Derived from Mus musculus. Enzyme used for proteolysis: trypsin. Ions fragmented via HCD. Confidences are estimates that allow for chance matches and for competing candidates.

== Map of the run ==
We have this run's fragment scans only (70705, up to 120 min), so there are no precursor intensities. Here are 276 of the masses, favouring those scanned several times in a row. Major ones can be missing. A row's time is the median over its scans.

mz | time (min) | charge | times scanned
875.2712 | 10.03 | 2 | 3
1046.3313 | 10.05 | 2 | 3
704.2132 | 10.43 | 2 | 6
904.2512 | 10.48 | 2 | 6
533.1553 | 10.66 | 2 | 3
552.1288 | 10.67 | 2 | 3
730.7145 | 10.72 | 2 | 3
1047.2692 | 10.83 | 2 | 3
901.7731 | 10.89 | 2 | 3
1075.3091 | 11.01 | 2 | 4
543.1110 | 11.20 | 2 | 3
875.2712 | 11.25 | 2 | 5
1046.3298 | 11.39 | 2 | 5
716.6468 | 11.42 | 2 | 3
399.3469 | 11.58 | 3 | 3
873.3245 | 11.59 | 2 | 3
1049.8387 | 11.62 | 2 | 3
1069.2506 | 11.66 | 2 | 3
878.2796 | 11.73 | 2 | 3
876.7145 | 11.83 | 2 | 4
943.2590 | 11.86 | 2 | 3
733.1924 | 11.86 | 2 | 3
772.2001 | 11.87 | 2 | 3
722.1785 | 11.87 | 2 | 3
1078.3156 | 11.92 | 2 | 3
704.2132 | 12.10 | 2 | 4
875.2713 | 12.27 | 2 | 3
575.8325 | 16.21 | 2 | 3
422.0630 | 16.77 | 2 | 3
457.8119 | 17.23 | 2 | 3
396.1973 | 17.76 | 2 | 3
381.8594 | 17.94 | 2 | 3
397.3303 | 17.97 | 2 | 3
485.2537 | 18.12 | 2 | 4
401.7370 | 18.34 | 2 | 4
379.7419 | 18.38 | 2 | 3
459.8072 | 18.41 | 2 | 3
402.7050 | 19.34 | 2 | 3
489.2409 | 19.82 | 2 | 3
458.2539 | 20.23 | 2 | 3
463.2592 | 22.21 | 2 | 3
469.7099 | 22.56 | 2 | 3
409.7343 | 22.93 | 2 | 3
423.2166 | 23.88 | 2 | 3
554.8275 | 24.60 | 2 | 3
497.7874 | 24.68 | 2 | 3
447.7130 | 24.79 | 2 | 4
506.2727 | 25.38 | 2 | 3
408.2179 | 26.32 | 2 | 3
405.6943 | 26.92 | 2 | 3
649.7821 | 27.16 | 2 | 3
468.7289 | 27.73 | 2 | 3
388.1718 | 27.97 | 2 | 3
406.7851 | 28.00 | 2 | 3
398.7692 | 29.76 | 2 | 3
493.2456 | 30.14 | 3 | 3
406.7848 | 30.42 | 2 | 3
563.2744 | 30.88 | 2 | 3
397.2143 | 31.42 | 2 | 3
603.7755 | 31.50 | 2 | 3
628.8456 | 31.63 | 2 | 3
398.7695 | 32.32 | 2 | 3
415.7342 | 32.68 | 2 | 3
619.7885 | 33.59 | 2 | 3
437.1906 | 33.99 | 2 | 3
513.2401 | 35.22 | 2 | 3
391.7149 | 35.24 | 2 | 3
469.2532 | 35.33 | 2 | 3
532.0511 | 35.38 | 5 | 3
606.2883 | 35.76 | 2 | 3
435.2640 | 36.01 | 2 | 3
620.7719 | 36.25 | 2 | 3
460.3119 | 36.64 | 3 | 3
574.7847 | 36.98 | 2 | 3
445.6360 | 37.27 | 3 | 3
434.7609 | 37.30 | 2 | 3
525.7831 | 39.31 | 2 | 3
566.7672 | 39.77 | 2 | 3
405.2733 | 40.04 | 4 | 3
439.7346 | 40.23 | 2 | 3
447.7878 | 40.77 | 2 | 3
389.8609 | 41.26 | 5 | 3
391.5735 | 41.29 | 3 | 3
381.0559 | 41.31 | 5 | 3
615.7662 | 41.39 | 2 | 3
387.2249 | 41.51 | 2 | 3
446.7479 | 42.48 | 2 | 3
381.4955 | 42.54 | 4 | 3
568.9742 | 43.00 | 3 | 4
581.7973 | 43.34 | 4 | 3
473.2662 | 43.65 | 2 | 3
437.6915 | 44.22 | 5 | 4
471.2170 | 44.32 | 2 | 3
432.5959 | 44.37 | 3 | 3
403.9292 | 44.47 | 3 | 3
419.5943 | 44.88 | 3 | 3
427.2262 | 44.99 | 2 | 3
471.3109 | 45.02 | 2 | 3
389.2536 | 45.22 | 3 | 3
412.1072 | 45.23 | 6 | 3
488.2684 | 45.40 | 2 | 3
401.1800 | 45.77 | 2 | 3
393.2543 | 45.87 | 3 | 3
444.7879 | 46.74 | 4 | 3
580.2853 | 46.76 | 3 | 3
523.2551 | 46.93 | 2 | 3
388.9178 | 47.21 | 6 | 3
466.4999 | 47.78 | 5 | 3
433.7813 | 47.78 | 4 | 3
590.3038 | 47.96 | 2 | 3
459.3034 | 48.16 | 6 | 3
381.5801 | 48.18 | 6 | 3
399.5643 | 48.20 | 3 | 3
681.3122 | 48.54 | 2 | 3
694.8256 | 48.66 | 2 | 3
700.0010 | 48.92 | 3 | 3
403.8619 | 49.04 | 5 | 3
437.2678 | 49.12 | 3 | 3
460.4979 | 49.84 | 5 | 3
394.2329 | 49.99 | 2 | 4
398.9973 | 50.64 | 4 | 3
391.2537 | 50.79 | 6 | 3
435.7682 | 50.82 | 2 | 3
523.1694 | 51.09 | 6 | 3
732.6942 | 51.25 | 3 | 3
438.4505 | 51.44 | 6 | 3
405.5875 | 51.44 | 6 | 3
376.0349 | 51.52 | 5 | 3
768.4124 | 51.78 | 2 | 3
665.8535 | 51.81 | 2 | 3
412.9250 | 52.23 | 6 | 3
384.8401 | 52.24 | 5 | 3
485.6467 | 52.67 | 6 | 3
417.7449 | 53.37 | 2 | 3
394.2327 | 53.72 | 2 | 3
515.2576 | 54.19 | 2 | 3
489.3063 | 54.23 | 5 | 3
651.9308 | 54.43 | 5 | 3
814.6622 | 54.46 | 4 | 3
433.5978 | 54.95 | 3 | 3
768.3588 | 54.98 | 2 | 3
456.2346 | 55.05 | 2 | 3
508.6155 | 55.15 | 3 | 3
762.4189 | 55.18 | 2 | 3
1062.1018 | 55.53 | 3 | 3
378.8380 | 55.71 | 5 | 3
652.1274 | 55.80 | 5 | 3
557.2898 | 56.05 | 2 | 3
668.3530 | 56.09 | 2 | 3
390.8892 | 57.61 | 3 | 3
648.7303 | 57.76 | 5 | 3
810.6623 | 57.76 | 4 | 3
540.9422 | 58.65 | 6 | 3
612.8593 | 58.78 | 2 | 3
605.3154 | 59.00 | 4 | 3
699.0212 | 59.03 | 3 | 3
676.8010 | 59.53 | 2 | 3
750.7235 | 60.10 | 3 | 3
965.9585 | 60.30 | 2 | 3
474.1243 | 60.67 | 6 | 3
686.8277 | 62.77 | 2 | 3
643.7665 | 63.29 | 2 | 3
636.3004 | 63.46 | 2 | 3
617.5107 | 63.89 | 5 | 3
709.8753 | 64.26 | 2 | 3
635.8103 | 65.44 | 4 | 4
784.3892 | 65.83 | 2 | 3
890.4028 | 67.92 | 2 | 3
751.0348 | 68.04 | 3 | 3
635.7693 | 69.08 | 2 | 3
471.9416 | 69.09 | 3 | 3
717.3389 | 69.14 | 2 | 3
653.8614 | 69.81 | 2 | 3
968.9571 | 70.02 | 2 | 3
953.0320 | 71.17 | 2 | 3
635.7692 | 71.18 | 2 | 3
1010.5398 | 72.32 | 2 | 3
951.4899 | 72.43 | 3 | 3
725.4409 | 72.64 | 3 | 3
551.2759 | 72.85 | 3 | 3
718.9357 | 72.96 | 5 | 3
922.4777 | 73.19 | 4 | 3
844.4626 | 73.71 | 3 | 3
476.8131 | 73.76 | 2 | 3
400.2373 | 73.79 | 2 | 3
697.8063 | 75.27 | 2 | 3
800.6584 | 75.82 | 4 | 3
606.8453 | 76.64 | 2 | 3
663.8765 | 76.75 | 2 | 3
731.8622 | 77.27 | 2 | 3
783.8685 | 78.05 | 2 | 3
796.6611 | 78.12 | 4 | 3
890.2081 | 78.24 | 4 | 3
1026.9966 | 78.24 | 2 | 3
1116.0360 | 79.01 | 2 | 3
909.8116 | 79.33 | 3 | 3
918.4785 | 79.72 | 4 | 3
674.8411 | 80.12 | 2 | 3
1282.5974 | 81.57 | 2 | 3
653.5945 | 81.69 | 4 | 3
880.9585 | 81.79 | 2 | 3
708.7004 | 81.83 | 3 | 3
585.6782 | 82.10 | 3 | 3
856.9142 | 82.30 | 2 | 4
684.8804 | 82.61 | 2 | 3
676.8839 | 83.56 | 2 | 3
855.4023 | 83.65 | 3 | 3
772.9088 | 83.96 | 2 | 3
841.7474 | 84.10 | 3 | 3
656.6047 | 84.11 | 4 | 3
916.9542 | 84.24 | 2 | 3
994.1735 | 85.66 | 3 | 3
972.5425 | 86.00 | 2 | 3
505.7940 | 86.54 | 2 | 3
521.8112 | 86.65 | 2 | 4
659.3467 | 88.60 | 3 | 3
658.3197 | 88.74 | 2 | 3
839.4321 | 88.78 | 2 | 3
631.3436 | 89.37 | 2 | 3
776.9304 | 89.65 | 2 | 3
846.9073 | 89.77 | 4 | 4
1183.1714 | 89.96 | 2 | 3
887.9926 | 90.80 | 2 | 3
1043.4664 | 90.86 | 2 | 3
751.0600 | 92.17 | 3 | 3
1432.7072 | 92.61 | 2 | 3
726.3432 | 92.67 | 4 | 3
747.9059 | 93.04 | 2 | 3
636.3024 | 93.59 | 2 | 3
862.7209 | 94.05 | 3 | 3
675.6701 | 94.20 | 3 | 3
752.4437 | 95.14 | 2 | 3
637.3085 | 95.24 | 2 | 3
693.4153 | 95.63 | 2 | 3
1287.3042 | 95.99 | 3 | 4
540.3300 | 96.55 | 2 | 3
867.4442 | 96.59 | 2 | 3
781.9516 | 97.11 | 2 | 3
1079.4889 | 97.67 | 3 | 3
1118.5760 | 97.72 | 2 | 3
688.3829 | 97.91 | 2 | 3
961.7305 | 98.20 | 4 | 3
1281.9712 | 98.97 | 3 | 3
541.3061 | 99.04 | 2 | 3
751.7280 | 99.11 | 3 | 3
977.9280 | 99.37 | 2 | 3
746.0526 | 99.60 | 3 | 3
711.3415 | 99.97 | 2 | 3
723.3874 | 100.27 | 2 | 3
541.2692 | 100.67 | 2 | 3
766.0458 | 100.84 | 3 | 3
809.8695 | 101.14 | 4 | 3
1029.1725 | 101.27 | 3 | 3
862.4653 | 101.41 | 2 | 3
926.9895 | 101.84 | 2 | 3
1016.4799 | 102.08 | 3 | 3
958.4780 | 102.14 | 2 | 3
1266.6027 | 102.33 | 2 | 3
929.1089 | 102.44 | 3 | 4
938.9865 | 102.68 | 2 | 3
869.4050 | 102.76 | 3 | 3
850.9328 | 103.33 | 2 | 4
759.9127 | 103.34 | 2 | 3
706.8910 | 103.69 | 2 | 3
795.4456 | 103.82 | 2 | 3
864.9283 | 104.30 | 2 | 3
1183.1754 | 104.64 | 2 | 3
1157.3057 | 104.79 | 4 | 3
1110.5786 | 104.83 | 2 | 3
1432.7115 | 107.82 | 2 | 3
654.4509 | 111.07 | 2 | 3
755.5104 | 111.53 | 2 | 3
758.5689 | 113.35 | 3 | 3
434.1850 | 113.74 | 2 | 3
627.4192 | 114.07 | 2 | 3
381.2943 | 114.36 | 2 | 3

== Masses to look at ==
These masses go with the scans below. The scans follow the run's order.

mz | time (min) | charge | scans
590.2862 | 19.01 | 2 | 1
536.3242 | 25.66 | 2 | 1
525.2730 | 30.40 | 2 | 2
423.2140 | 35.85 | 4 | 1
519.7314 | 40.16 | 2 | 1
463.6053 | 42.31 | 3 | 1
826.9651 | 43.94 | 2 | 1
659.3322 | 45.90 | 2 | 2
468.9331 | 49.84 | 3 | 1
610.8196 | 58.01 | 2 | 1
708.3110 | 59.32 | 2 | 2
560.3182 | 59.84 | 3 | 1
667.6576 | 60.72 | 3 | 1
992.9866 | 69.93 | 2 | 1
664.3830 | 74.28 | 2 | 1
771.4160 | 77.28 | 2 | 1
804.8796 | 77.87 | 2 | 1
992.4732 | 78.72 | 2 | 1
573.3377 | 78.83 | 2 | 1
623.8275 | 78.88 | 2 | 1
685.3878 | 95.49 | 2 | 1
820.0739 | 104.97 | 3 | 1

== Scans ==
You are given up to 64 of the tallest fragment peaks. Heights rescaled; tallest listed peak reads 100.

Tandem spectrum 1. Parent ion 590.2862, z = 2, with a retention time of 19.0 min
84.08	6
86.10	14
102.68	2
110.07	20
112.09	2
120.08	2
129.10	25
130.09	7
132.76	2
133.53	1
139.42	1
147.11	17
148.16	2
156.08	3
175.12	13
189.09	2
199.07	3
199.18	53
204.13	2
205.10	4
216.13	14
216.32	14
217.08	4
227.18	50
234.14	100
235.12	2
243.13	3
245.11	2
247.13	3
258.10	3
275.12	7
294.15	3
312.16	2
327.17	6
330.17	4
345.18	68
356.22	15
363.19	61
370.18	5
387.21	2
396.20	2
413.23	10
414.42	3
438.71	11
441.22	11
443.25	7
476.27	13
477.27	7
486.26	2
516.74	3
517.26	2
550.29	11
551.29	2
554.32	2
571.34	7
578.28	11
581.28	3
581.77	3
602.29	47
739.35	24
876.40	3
ID: FGVHHPSQDR [0.98]
Labelled peaks:
| m/z | ion |
|---|---|
| 110.07 | H immonium |
| 112.09 | R-NH3 immonium |
| 120.08 | F immonium |
| 175.12 | y1 |
| 205.10 | b2 |
| 294.15 | int GVH |
| 370.18 | y6^2+ |
| 413.23 | a4 |
| 438.71 | y7^2+ |
| 441.22 | b4 |
| 516.74 | y9^2+ |
| 550.29 | a5 |
| 578.28 | b5 |
| 581.28 | parent-H2O^2+ |
| 581.77 | parent-NH3^2+ |
| 602.29 | y5 |
| 739.35 | y6 |
| 876.40 | y7 |

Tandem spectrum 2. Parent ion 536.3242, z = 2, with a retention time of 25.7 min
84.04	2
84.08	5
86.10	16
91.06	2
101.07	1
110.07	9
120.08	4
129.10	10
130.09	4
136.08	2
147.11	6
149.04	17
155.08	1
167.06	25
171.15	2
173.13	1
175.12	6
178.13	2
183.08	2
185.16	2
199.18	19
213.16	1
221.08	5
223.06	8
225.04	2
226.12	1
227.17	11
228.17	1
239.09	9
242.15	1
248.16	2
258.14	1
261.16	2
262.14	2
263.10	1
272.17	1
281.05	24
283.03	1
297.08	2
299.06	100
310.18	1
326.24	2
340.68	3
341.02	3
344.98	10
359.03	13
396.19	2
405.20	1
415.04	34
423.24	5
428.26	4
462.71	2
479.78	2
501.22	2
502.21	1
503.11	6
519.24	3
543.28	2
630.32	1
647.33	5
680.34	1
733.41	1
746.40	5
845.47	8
ID: LIVVKQEDK [0.99]
Labelled peaks:
| m/z | ion |
|---|---|
| 84.04 | E-H2O immonium |
| 84.08 | K-NH3 immonium |
| 86.10 | L/I immonium |
| 101.07 | Q immonium |
| 129.10 | y1-H2O |
| 130.09 | y1-NH3 |
| 147.11 | y1 |
| 199.18 | a2 |
| 227.17 | b2 |
| 262.14 | y2 |
| 326.24 | b3 |
| 423.24 | y7^2+ |
| 479.78 | y8^2+ |
| 502.21 | y4-NH3 |
| 519.24 | y4 |
| 647.33 | y5 |
| 746.40 | y6 |
| 845.47 | y7 |

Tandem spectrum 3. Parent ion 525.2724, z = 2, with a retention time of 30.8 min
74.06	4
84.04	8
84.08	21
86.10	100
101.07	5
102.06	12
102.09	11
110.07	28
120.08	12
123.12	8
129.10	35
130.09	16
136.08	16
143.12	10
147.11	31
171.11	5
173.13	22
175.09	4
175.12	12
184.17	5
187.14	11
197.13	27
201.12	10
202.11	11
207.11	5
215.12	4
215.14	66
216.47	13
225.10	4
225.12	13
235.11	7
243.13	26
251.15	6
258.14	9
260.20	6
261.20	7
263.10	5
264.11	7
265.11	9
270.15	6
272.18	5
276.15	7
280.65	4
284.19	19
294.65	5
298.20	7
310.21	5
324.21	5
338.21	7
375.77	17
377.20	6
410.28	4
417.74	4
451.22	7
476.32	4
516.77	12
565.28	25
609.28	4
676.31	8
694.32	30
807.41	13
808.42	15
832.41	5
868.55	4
ID: ELIESTTEK [0.99]
Labelled peaks:
| m/z | ion |
|---|---|
| 74.06 | T immonium |
| 84.04 | E-H2O immonium |
| 84.08 | K-NH3 immonium |
| 86.10 | L/I immonium |
| 102.06 | a1 |
| 129.10 | y1-H2O |
| 130.09 | y1-NH3 |
| 147.11 | y1 |
| 215.14 | a2 |
| 225.12 | b2-H2O |
| 243.13 | b2 |
| 258.14 | y2-H2O |
| 276.15 | y2 |
| 338.21 | b3-H2O |
| 377.20 | y3 |
| 565.28 | y5 |
| 676.31 | y6-H2O |
| 694.32 | y6 |
| 807.41 | y7 |

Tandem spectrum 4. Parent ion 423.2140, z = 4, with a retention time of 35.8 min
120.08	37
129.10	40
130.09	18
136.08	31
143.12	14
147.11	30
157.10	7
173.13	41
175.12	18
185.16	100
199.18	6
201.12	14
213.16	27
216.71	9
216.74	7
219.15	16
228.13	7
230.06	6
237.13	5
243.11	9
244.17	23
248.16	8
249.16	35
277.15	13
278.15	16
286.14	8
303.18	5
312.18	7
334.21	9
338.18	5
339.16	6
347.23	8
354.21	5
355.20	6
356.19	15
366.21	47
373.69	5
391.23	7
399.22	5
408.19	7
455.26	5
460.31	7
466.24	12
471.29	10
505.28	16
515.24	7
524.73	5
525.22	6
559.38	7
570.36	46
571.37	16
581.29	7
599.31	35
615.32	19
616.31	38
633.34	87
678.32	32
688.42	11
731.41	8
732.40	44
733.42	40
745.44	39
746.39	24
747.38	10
ID: AVKNFTDVHPDYGAR [0.90]
Labelled peaks:
| m/z | ion |
|---|---|
| 120.08 | F immonium |
| 136.08 | Y immonium |
| 143.12 | a2 |
| 175.12 | y1 |
| 303.18 | y3 |
| 338.18 | b9^3+ |
| 408.19 | y7^2+ |
| 466.24 | y4 |
| 515.24 | y9^2+ |
| 678.32 | y6 |

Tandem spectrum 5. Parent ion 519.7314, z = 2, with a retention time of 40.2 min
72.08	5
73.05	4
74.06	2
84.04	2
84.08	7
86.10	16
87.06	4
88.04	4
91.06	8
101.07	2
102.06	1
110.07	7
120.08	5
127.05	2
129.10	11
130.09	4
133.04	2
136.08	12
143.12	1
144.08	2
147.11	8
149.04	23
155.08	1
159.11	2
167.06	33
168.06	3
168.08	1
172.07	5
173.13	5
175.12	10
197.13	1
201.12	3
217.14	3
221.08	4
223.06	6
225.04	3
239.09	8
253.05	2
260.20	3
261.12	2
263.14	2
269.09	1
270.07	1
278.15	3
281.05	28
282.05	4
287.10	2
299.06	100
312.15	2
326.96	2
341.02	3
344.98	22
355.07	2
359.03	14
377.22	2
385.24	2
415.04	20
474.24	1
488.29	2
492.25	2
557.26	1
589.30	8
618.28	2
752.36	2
ID: NGDYPDVMK [0.90]
Labelled peaks:
| m/z | ion |
|---|---|
| 72.08 | V immonium |
| 84.08 | K-NH3 immonium |
| 87.06 | a1 |
| 88.04 | D immonium |
| 129.10 | y1-H2O |
| 130.09 | y1-NH3 |
| 136.08 | Y immonium |
| 144.08 | a2 |
| 147.11 | y1 |
| 172.07 | b2 |
| 261.12 | y2-NH3 |
| 269.09 | b3-H2O |
| 270.07 | b3-NH3 |
| 278.15 | y2 |
| 287.10 | b3 |
| 377.22 | y3 |
| 474.24 | y4-H2O |
| 492.25 | y4 |
| 589.30 | y5 |
| 752.36 | y6 |

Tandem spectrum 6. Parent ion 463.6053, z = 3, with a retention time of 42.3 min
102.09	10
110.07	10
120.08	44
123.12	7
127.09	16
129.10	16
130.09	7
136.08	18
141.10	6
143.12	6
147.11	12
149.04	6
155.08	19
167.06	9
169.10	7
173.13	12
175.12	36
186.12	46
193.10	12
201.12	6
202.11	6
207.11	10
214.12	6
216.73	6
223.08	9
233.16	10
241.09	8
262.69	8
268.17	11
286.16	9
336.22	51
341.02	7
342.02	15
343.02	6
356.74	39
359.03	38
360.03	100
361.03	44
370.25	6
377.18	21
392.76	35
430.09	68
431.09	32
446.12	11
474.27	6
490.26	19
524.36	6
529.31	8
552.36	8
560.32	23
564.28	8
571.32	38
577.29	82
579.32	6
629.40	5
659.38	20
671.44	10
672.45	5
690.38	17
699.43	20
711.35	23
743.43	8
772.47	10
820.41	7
ID: RPKGLFISISDR [0.99]
Labelled peaks:
| m/z | ion |
|---|---|
| 120.08 | F immonium |
| 175.12 | y1 |
| 377.18 | y3 |
| 490.26 | y4 |
| 524.36 | a5 |
| 552.36 | b5 |
| 577.29 | y5 |
| 671.44 | a6 |
| 690.38 | y6 |
| 699.43 | b6 |
Probable second peptide in the scan: GPLVNASLR [z=2] - b2 155.08, b3 268.17, y5 560.32, y6 659.38, y7 772.47

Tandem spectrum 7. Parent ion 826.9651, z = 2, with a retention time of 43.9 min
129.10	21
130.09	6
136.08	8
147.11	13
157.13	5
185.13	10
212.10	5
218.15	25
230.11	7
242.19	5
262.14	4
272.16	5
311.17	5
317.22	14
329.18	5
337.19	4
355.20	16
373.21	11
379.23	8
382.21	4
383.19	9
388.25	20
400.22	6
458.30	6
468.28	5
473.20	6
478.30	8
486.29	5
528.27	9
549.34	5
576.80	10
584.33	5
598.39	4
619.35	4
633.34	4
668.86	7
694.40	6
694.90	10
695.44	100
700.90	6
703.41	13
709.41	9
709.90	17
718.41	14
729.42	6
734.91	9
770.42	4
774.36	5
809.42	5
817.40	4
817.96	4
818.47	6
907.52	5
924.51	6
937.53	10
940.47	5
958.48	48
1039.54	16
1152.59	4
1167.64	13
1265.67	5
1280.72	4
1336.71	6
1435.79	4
ID: IASTLKDNDPPIAVAK [0.99]
Labelled peaks:
| m/z | ion |
|---|---|
| 129.10 | y1-H2O |
| 130.09 | y1-NH3 |
| 147.11 | y1 |
| 157.13 | a2 |
| 185.13 | b2 |
| 218.15 | y2 |
| 242.19 | int LK |
| 272.16 | b3 |
| 317.22 | y3 |
| 355.20 | b4-H2O |
| 373.21 | b4 |
| 379.23 | int PPIA |
| 388.25 | y4 |
| 458.30 | a5 |
| 468.28 | b5-H2O |
| 473.20 | int KDND |
| 478.30 | int PPIAV |
| 486.29 | b5 |
| 528.27 | b10^2+ |
| 549.34 | int PPIAVA |
| 576.80 | b11^2+ |
| 584.33 | y11^2+ |
| 598.39 | y6 |
| 633.34 | b12^2+ |
| 668.86 | b13^2+ |
| 695.44 | y7 |
| 729.42 | b7 |
| 734.91 | y14^2+ |
| 770.42 | y15^2+ |
| 817.96 | parent-H2O^2+ |
| 924.51 | y9 |
| 940.47 | b9-H2O |
| 958.48 | b9 |
| 1039.54 | y10 |
| 1152.59 | b11 |
| 1167.64 | y11 |
| 1265.67 | b12 |
| 1280.72 | y12 |
| 1336.71 | b13 |
| 1435.79 | b14 |

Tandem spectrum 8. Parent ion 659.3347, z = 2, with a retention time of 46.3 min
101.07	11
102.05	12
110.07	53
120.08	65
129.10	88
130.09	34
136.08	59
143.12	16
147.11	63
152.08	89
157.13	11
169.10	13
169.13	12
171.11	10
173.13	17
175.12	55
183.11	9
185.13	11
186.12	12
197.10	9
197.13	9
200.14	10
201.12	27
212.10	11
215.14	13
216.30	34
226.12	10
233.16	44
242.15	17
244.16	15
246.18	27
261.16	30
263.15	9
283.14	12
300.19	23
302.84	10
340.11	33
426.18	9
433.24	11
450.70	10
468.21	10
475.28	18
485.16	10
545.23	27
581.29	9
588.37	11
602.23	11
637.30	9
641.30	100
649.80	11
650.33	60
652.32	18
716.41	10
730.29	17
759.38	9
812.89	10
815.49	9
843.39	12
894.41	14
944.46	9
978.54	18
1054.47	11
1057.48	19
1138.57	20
ID: [+42.0106]-HC[+57.0215]YVQLGATVK [0.85]; or none of these [0.15]
Labelled peaks:
| m/z | ion |
|---|---|
| 101.07 | Q immonium |
| 110.07 | H immonium |
| 129.10 | y1-H2O |
| 130.09 | y1-NH3 |
| 136.08 | Y immonium |
| 147.11 | y1 |
| 152.08 | a1 |
| 242.15 | int LGA |
| 246.18 | y2 |
| 340.11 | b2 |
| 450.70 | b7^2+ |
| 475.28 | y5 |
| 485.16 | b3-H2O |
| 588.37 | y6 |
| 602.23 | b4 |
| 650.33 | parent-H2O^2+ |
| 716.41 | y7 |
| 730.29 | b5 |
| 815.49 | y8 |
| 843.39 | b6 |
| 978.54 | y9 |
| 1054.47 | b9-H2O |
| 1138.57 | y10 |

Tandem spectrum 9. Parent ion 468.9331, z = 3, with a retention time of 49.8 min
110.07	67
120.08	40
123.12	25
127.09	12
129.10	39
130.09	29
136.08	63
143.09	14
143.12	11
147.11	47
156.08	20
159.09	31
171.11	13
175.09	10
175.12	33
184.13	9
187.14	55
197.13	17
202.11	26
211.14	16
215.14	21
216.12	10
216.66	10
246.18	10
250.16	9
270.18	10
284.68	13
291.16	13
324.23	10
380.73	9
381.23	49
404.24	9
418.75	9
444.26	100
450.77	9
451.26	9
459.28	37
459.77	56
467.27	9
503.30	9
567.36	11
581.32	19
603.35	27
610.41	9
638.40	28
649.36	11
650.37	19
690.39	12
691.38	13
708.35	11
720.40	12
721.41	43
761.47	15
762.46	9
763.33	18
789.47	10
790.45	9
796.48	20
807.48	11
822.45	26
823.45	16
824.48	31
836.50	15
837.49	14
ID: no reliable match

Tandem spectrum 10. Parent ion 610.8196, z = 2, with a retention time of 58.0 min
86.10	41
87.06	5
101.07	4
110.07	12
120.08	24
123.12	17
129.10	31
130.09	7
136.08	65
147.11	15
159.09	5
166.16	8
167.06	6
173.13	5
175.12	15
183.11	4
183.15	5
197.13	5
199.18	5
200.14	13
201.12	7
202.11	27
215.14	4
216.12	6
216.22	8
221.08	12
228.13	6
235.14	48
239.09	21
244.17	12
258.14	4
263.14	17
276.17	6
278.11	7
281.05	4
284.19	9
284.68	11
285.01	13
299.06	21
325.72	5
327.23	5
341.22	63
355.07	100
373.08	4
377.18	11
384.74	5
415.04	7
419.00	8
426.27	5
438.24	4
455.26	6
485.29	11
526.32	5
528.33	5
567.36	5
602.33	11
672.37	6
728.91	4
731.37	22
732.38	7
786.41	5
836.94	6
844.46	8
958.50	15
ID: VYNIEFNPPK [0.99]
Labelled peaks:
| m/z | ion |
|---|---|
| 86.10 | L/I immonium |
| 87.06 | N immonium |
| 120.08 | F immonium |
| 129.10 | y1-H2O |
| 130.09 | y1-NH3 |
| 136.08 | Y immonium |
| 147.11 | y1 |
| 200.14 | int NI-CO |
| 228.13 | int NI |
| 235.14 | a2 |
| 244.17 | y2 |
| 263.14 | b2 |
| 278.11 | int YN |
| 341.22 | y3 |
| 377.18 | b3 |
| 438.24 | y4-NH3 |
| 455.26 | y4 |
| 602.33 | y5 |
| 731.37 | y6 |
| 844.46 | y7 |
| 958.50 | y8 |

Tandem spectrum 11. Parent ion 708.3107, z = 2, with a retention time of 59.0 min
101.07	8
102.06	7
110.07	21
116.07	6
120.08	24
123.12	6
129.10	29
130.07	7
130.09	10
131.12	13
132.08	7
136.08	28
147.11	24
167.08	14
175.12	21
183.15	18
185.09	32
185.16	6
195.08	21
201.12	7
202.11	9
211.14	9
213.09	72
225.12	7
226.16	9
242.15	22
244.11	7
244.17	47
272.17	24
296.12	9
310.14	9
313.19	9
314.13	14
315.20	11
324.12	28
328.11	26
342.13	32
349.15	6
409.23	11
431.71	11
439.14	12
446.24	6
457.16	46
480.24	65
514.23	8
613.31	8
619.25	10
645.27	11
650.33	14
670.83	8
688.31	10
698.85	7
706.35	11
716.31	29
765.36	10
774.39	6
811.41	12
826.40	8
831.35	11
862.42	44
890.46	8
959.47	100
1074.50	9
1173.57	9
ID: [+26.0157]-EGEDPPDGFMAPK [0.85]; or none of these [0.15]
Labelled peaks:
| m/z | ion |
|---|---|
| 102.06 | E immonium |
| 120.08 | F immonium |
| 129.10 | y1-H2O |
| 130.09 | y1-NH3 |
| 147.11 | y1 |
| 185.09 | a2 |
| 195.08 | b2-H2O |
| 213.09 | b2 |
| 226.16 | y2-H2O |
| 244.17 | y2 |
| 310.14 | int DPP |
| 314.13 | a3 |
| 315.20 | y3 |
| 324.12 | b3-H2O |
| 342.13 | b3 |
| 431.71 | y8^2+ |
| 439.14 | b4-H2O |
| 446.24 | y4 |
| 457.16 | b4 |
| 480.24 | y9^2+ |
| 514.23 | int PPDGF |
| 619.25 | int PDGFMA |
| 650.33 | y6 |
| 765.36 | y7 |
| 862.42 | y8 |
| 959.47 | y9 |
| 1074.50 | y10 |

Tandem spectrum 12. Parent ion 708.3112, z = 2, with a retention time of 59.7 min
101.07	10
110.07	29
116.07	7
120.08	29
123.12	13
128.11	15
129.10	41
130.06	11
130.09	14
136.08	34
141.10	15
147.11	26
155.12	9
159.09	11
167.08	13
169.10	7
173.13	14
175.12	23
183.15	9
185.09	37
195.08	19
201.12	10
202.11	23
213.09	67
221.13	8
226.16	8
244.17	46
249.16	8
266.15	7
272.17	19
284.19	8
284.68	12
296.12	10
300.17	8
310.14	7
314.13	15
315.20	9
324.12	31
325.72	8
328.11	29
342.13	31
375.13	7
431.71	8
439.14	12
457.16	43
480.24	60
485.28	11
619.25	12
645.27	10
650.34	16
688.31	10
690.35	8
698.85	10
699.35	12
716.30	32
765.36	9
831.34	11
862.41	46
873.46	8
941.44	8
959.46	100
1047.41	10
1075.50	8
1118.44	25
The same precursor as scan 11. The peaks in common include that scan's y2, y3, y6, y7, y8, y8^2+, y9 and y9^2+.
ID: [+26.0157]-EGEDPPDGFMAPK [0.85]; or none of these [0.15]
Labelled peaks:
| m/z | ion |
|---|---|
| 120.08 | F immonium |
| 129.10 | y1-H2O |
| 130.09 | y1-NH3 |
| 141.10 | int AP-CO |
| 147.11 | y1 |
| 169.10 | int AP |
| 185.09 | a2 |
| 195.08 | b2-H2O |
| 213.09 | b2 |
| 226.16 | y2-H2O |
| 244.17 | y2 |
| 310.14 | int DPP |
| 314.13 | a3 |
| 315.20 | y3 |
| 324.12 | b3-H2O |
| 342.13 | b3 |
| 431.71 | y8^2+ |
| 439.14 | b4-H2O |
| 457.16 | b4 |
| 480.24 | y9^2+ |
| 619.25 | int PDGFMA |
| 645.27 | int PPDGFM |
| 650.34 | y6 |
| 765.36 | y7 |
| 862.41 | y8 |
| 959.46 | y9 |

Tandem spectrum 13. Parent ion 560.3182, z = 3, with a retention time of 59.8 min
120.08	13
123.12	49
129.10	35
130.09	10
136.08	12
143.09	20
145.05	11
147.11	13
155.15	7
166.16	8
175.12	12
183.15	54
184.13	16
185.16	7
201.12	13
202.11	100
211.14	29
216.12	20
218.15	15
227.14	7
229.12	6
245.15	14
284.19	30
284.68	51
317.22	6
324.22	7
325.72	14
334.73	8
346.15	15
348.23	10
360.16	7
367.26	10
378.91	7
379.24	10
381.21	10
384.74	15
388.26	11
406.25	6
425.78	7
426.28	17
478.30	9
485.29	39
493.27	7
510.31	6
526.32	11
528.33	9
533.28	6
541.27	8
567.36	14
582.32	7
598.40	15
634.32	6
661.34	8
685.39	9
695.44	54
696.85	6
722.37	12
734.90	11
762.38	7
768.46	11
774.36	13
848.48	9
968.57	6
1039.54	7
Compared with scan 7, the neutral mass is about 26.02 Da heavier. Shared peaks include scan 7's y1, y2, y3, y4, y6, y7, y10 and y14^2+. Shifted by that mass: that scan's b2 to 211.14.
ID: [+26.0157]-IASTLKDNDPPIAVAK [0.85]; or none of these [0.15]
Labelled peaks:
| m/z | ion |
|---|---|
| 129.10 | y1-H2O |
| 130.09 | y1-NH3 |
| 147.11 | y1 |
| 183.15 | a2 |
| 201.12 | y2-NH3 |
| 211.14 | b2 |
| 218.15 | y2 |
| 317.22 | y3 |
| 348.23 | y7^2+ |
| 381.21 | b4-H2O |
| 388.26 | y4 |
| 478.30 | int PPIAV |
| 598.40 | y6 |
| 695.44 | y7 |
| 734.90 | y14^2+ |
| 1039.54 | y10 |

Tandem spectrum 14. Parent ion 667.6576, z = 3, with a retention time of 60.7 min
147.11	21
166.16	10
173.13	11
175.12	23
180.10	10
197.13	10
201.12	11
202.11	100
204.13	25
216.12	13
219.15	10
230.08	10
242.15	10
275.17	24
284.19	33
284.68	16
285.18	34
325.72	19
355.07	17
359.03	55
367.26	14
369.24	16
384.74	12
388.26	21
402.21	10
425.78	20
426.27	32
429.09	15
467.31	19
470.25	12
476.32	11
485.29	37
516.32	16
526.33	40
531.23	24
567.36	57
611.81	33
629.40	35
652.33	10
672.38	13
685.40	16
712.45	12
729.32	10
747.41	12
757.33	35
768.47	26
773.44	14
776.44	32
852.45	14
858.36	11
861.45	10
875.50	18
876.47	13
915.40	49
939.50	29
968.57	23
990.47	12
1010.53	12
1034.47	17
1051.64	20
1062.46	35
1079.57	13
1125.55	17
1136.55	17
ID: C[+57.0215]VRDPETGFYM[+15.9949]LQLAGK [0.99]
Labelled peaks:
| m/z | ion |
|---|---|
| 147.11 | y1 |
| 204.13 | y2 |
| 242.15 | int LAG |
| 275.17 | y3 |
| 388.26 | y4 |
| 426.27 | int LQLA |
| 470.25 | y8^2+ |
| 516.32 | y5 |
| 531.23 | b4 |
| 629.40 | y6 |
| 757.33 | b6 |
| 776.44 | y7 |
| 875.50 | y8-CH4SO |
| 915.40 | b8 |
| 939.50 | y8 |
| 1034.47 | a9 |
| 1062.46 | b9 |

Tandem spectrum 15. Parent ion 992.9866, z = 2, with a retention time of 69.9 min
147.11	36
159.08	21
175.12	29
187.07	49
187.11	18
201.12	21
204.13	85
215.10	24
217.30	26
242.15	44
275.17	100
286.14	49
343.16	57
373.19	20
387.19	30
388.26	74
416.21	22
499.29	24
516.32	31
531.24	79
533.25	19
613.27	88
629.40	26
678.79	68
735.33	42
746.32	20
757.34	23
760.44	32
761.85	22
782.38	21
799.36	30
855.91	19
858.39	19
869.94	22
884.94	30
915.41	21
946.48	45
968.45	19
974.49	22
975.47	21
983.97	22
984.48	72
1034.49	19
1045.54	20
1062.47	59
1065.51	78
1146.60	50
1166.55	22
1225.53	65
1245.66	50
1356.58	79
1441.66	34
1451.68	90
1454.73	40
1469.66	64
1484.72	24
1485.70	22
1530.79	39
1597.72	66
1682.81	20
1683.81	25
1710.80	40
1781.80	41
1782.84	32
Against scan 14, this peptide measures about 15.99 Da lighter. The peaks in common include scan 14's b8, b9, y1, y2, y3, y4, y5 and y6. Moved by the same mass: scan 14's y7 to 760.44.
ID: C[+57.0215]VRDPETGFYMLQLAGK [0.99]
Labelled peaks:
| m/z | ion |
|---|---|
| 147.11 | y1 |
| 159.08 | int TG |
| 187.11 | y2-NH3 |
| 204.13 | y2 |
| 242.15 | int LQ |
| 275.17 | y3 |
| 373.19 | int MLQ |
| 388.26 | y4 |
| 416.21 | b3 |
| 499.29 | y5-NH3 |
| 516.32 | y5 |
| 531.24 | b4 |
| 613.27 | b10^2+ |
| 629.40 | y6 |
| 678.79 | b11^2+ |
| 735.33 | b12^2+ |
| 757.34 | b6 |
| 760.44 | y7 |
| 799.36 | b13^2+ |
| 855.91 | b14^2+ |
| 858.39 | b7 |
| 915.41 | b8 |
| 983.97 | parent-H2O^2+ |
| 984.48 | parent-NH3^2+ |
| 1062.47 | b9 |
| 1225.53 | b10 |
| 1356.58 | b11 |
| 1441.66 | a12 |
| 1454.73 | y13 |
| 1469.66 | b12 |
| 1597.72 | b13 |
| 1682.81 | a14 |
| 1683.81 | a14 13C |
| 1710.80 | b14 |

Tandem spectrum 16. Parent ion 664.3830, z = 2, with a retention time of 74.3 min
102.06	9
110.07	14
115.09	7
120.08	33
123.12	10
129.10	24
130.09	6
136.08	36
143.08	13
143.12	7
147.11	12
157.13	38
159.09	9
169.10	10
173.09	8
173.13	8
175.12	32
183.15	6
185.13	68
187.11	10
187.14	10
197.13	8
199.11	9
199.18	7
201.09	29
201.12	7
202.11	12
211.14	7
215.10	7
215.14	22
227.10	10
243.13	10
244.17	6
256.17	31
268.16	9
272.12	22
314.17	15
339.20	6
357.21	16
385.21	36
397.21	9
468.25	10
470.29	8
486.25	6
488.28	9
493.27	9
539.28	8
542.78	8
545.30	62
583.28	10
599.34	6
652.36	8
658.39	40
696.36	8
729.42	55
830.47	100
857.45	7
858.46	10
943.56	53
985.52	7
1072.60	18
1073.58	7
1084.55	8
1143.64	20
ID: LAAELTALGALER [0.99]
Labelled peaks:
| m/z | ion |
|---|---|
| 102.06 | E immonium |
| 115.09 | int AA-CO |
| 143.08 | int AA |
| 157.13 | a2 |
| 173.09 | int TA |
| 175.12 | y1 |
| 185.13 | b2 |
| 187.14 | int LT-CO |
| 197.13 | int LT-H2O |
| 201.09 | int AE |
| 215.14 | int LT |
| 243.13 | int EL |
| 256.17 | b3 |
| 272.12 | int AAE |
| 314.17 | int AEL |
| 357.21 | a4 |
| 385.21 | b4 |
| 488.28 | y4 |
| 545.30 | y5 |
| 599.34 | b6 |
| 652.36 | b7-H2O |
| 658.39 | y6 |
| 729.42 | y7 |
| 830.47 | y8 |
| 943.56 | y9 |
| 1072.60 | y10 |
| 1143.64 | y11 |

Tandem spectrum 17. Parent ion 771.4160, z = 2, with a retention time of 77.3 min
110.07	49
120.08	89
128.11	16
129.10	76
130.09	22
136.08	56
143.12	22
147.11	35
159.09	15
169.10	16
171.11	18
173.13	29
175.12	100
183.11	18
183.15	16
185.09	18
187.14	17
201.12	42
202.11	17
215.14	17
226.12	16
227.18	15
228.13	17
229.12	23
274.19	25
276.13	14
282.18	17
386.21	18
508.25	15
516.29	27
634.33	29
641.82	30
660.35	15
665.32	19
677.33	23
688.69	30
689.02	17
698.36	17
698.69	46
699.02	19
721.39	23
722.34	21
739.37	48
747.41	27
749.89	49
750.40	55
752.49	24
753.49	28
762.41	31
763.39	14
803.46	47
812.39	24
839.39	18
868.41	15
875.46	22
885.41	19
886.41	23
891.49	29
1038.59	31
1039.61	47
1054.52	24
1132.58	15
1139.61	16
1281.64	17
ID: unknown

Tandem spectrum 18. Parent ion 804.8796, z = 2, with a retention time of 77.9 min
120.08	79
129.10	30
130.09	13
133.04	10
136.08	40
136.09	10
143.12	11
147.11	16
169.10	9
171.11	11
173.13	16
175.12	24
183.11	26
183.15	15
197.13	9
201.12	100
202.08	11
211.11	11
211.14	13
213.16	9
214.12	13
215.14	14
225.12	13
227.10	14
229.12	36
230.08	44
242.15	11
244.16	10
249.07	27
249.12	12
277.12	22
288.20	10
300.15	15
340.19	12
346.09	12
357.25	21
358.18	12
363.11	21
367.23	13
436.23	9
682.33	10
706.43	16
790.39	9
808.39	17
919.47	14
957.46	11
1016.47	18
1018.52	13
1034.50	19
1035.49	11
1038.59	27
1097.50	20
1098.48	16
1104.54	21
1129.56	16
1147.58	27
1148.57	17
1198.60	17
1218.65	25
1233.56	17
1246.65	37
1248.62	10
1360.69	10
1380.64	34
ID: EVFEFRPELVNDD [0.99]
Labelled peaks:
| m/z | ion |
|---|---|
| 120.08 | F immonium |
| 201.12 | a2 |
| 202.08 | int ND-CO |
| 211.11 | b2-H2O |
| 213.16 | int LV |
| 214.12 | int VN |
| 227.10 | int PE |
| 229.12 | b2 |
| 230.08 | int ND |
| 249.07 | y2 |
| 249.12 | int FE-CO |
| 277.12 | int FE |
| 340.19 | int PEL |
| 346.09 | y3-NH3 |
| 358.18 | b3-H2O |
| 363.11 | y3 |
| 790.39 | b6-H2O |
| 808.39 | b6 |
| 957.46 | y8 |
| 1016.47 | b8-H2O |
| 1034.50 | b8 |
| 1104.54 | y9 |
| 1129.56 | b9-H2O |
| 1147.58 | b9 |
| 1218.65 | a10 |
| 1233.56 | y10 |
| 1246.65 | b10 |
| 1360.69 | b11 |
| 1380.64 | y11 |

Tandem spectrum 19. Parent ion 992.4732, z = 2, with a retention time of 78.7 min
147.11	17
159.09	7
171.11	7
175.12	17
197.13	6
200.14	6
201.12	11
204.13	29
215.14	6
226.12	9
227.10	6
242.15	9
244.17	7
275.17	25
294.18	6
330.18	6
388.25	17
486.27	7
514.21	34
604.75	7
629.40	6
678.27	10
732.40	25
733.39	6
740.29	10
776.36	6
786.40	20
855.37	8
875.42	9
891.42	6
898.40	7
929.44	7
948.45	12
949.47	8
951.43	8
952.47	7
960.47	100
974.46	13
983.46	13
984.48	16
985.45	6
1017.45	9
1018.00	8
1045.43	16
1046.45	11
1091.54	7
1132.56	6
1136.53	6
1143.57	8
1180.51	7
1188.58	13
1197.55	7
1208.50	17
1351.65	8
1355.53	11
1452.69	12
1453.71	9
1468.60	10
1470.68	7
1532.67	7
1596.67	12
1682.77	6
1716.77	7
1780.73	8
Relative to scan 14, this peptide measures about 17.02 Da lighter. The peaks in common include scan 14's y1, y2, y3, y4 and y6. Moved by the same mass: scan 14's b4 to 514.21, b6 to 740.29, b9 to 1045.43.
ID: C[+39.9949]VRDPETGFYM[+15.9949]LQLAGK [0.65]; or none of these [0.35]
Labelled peaks:
| m/z | ion |
|---|---|
| 147.11 | y1 |
| 204.13 | y2 |
| 242.15 | int LAG |
| 275.17 | y3 |
| 388.25 | y4 |
| 514.21 | b4 |
| 604.75 | b10^2+ |
| 629.40 | y6 |
| 678.27 | b11^2+ |
| 740.29 | b6 |
| 855.37 | b14^2+ |
| 983.46 | parent-H2O^2+ |
| 1045.43 | b9 |
| 1143.57 | y10 |
| 1208.50 | b10 |
| 1355.53 | b11 |
| 1452.69 | y13-H2O |
| 1453.71 | y13-NH3 |
| 1468.60 | b12 |
| 1532.67 | b13-CH4SO |
| 1596.67 | b13 |

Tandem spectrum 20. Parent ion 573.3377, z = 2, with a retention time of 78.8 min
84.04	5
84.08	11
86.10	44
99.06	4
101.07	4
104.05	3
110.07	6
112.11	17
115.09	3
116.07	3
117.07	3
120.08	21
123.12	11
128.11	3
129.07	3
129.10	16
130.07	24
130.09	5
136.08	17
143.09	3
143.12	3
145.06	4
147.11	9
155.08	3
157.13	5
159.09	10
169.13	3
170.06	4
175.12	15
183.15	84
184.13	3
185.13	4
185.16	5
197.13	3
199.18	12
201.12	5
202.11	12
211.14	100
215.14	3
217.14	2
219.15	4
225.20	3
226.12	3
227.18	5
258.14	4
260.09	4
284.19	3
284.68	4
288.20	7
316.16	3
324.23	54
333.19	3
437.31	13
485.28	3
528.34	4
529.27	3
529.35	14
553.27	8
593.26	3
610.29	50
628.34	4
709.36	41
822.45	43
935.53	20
ID: [+26.0157]-ALILVGGYGTR [0.85]; or none of these [0.15]
Labelled peaks:
| m/z | ion |
|---|---|
| 86.10 | L/I immonium |
| 136.08 | Y immonium |
| 175.12 | y1 |
| 183.15 | a2 |
| 199.18 | int LI-CO |
| 211.14 | b2 |
| 227.18 | int LI |
| 316.16 | y3-NH3 |
| 324.23 | b3 |
| 333.19 | y3 |
| 437.31 | b4 |
| 553.27 | y5 |
| 593.26 | y6-NH3 |
| 610.29 | y6 |
| 709.36 | y7 |
| 822.45 | y8 |
| 935.53 | y9 |

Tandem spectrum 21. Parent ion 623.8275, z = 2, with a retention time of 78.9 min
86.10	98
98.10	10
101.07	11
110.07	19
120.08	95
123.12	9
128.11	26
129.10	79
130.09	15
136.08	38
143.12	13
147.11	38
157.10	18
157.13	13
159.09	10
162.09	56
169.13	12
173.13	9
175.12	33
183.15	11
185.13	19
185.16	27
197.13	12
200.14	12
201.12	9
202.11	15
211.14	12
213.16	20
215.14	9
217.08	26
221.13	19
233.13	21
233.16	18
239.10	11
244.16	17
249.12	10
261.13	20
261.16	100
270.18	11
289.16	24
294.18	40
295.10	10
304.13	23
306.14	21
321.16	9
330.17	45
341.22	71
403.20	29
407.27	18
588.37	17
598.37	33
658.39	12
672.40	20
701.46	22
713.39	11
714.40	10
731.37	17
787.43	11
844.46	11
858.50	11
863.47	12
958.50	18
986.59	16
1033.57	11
Against scan 10, the neutral mass is about 26.02 Da heavier. The peaks in common include that scan's y1, y2, y3, y6, y7 and y8. Shifted by that mass: that scan's b2 to 289.16, b3 to 403.20.
ID: [+26.0157]-VYNIEFNPPK [0.85]; or none of these [0.15]
Labelled peaks:
| m/z | ion |
|---|---|
| 86.10 | L/I immonium |
| 98.10 | a1 |
| 120.08 | F immonium |
| 129.10 | y1-H2O |
| 130.09 | y1-NH3 |
| 136.08 | Y immonium |
| 147.11 | y1 |
| 244.16 | y2 |
| 261.16 | a2 |
| 289.16 | b2 |
| 341.22 | y3 |
| 403.20 | b3 |
| 731.37 | y6 |
| 844.46 | y7 |
| 958.50 | y8 |

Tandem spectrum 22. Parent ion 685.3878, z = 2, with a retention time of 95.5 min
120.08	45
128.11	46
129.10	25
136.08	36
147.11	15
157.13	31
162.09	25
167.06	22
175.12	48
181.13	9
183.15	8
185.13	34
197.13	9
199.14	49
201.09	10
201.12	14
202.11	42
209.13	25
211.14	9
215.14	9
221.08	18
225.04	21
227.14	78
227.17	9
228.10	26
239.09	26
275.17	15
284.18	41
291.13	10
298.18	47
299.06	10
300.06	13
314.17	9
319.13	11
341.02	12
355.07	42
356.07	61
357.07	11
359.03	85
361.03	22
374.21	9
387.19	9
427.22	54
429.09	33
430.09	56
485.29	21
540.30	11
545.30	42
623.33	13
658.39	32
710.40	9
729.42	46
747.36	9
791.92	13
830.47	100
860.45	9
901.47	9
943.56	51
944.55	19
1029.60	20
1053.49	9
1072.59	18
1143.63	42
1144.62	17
Compared with scan 16, the neutral mass is about 42.01 Da heavier. Shared peaks include scan 16's y1, y5, y6, y7, y8, y9, y10 and y11. Shifted by that mass: that scan's b2 to 227.14, b3 to 298.18, b4 to 427.22.
ID: [+42.0106]-LAAELTALGALER [0.85]; or none of these [0.15]
Labelled peaks:
| m/z | ion |
|---|---|
| 128.11 | a1 |
| 157.13 | int AL-CO |
| 175.12 | y1 |
| 185.13 | int AL |
| 197.13 | int LT-H2O |
| 199.14 | a2 |
| 201.09 | int AE |
| 209.13 | b2-H2O |
| 215.14 | int LT |
| 227.14 | b2 |
| 298.18 | b3 |
| 427.22 | b4 |
| 540.30 | b5 |
| 545.30 | y5 |
| 623.33 | b6-H2O |
| 658.39 | y6 |
| 729.42 | y7 |
| 830.47 | y8 |
| 943.56 | y9 |
| 1072.59 | y10 |
| 1143.63 | y11 |

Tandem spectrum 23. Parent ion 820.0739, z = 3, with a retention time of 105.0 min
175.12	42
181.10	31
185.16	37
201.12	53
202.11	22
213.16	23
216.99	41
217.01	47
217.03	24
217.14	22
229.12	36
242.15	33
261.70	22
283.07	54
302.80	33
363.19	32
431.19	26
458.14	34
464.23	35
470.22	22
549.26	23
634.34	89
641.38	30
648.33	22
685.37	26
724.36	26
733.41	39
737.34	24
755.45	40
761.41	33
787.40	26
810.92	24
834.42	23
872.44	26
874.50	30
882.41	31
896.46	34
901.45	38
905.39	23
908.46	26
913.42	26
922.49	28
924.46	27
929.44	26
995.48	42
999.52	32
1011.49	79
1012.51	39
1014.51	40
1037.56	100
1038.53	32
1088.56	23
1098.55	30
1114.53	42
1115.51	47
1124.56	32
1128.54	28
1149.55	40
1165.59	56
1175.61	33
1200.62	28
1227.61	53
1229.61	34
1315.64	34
ID: no confident match

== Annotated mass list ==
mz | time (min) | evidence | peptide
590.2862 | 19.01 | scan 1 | FGVHHPSQDR
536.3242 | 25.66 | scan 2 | LIVVKQEDK
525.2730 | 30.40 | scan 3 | ELIESTTEK
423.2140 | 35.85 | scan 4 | AVKNFTDVHPDYGAR
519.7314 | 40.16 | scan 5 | NGDYPDVMK
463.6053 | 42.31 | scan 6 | RPKGLFISISDR
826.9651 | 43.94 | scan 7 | IASTLKDNDPPIAVAK
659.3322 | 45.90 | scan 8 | [+42.0106]-HC[+57.0215]YVQLGATVK
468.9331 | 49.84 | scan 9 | not assigned
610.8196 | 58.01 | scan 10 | VYNIEFNPPK
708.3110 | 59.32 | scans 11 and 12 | [+26.0157]-EGEDPPDGFMAPK
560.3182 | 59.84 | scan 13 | [+26.0157]-IASTLKDNDPPIAVAK
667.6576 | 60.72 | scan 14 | C[+57.0215]VRDPETGFYM[+15.9949]LQLAGK
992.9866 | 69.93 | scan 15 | C[+57.0215]VRDPETGFYMLQLAGK
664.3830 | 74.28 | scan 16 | LAAELTALGALER
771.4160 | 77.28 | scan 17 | not assigned
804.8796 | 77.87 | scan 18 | EVFEFRPELVNDD
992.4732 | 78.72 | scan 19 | C[+39.9949]VRDPETGFYM[+15.9949]LQLAGK (uncertain)
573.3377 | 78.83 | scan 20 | [+26.0157]-ALILVGGYGTR
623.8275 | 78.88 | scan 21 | [+26.0157]-VYNIEFNPPK
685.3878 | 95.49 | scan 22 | [+42.0106]-LAAELTALGALER
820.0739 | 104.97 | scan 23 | not assigned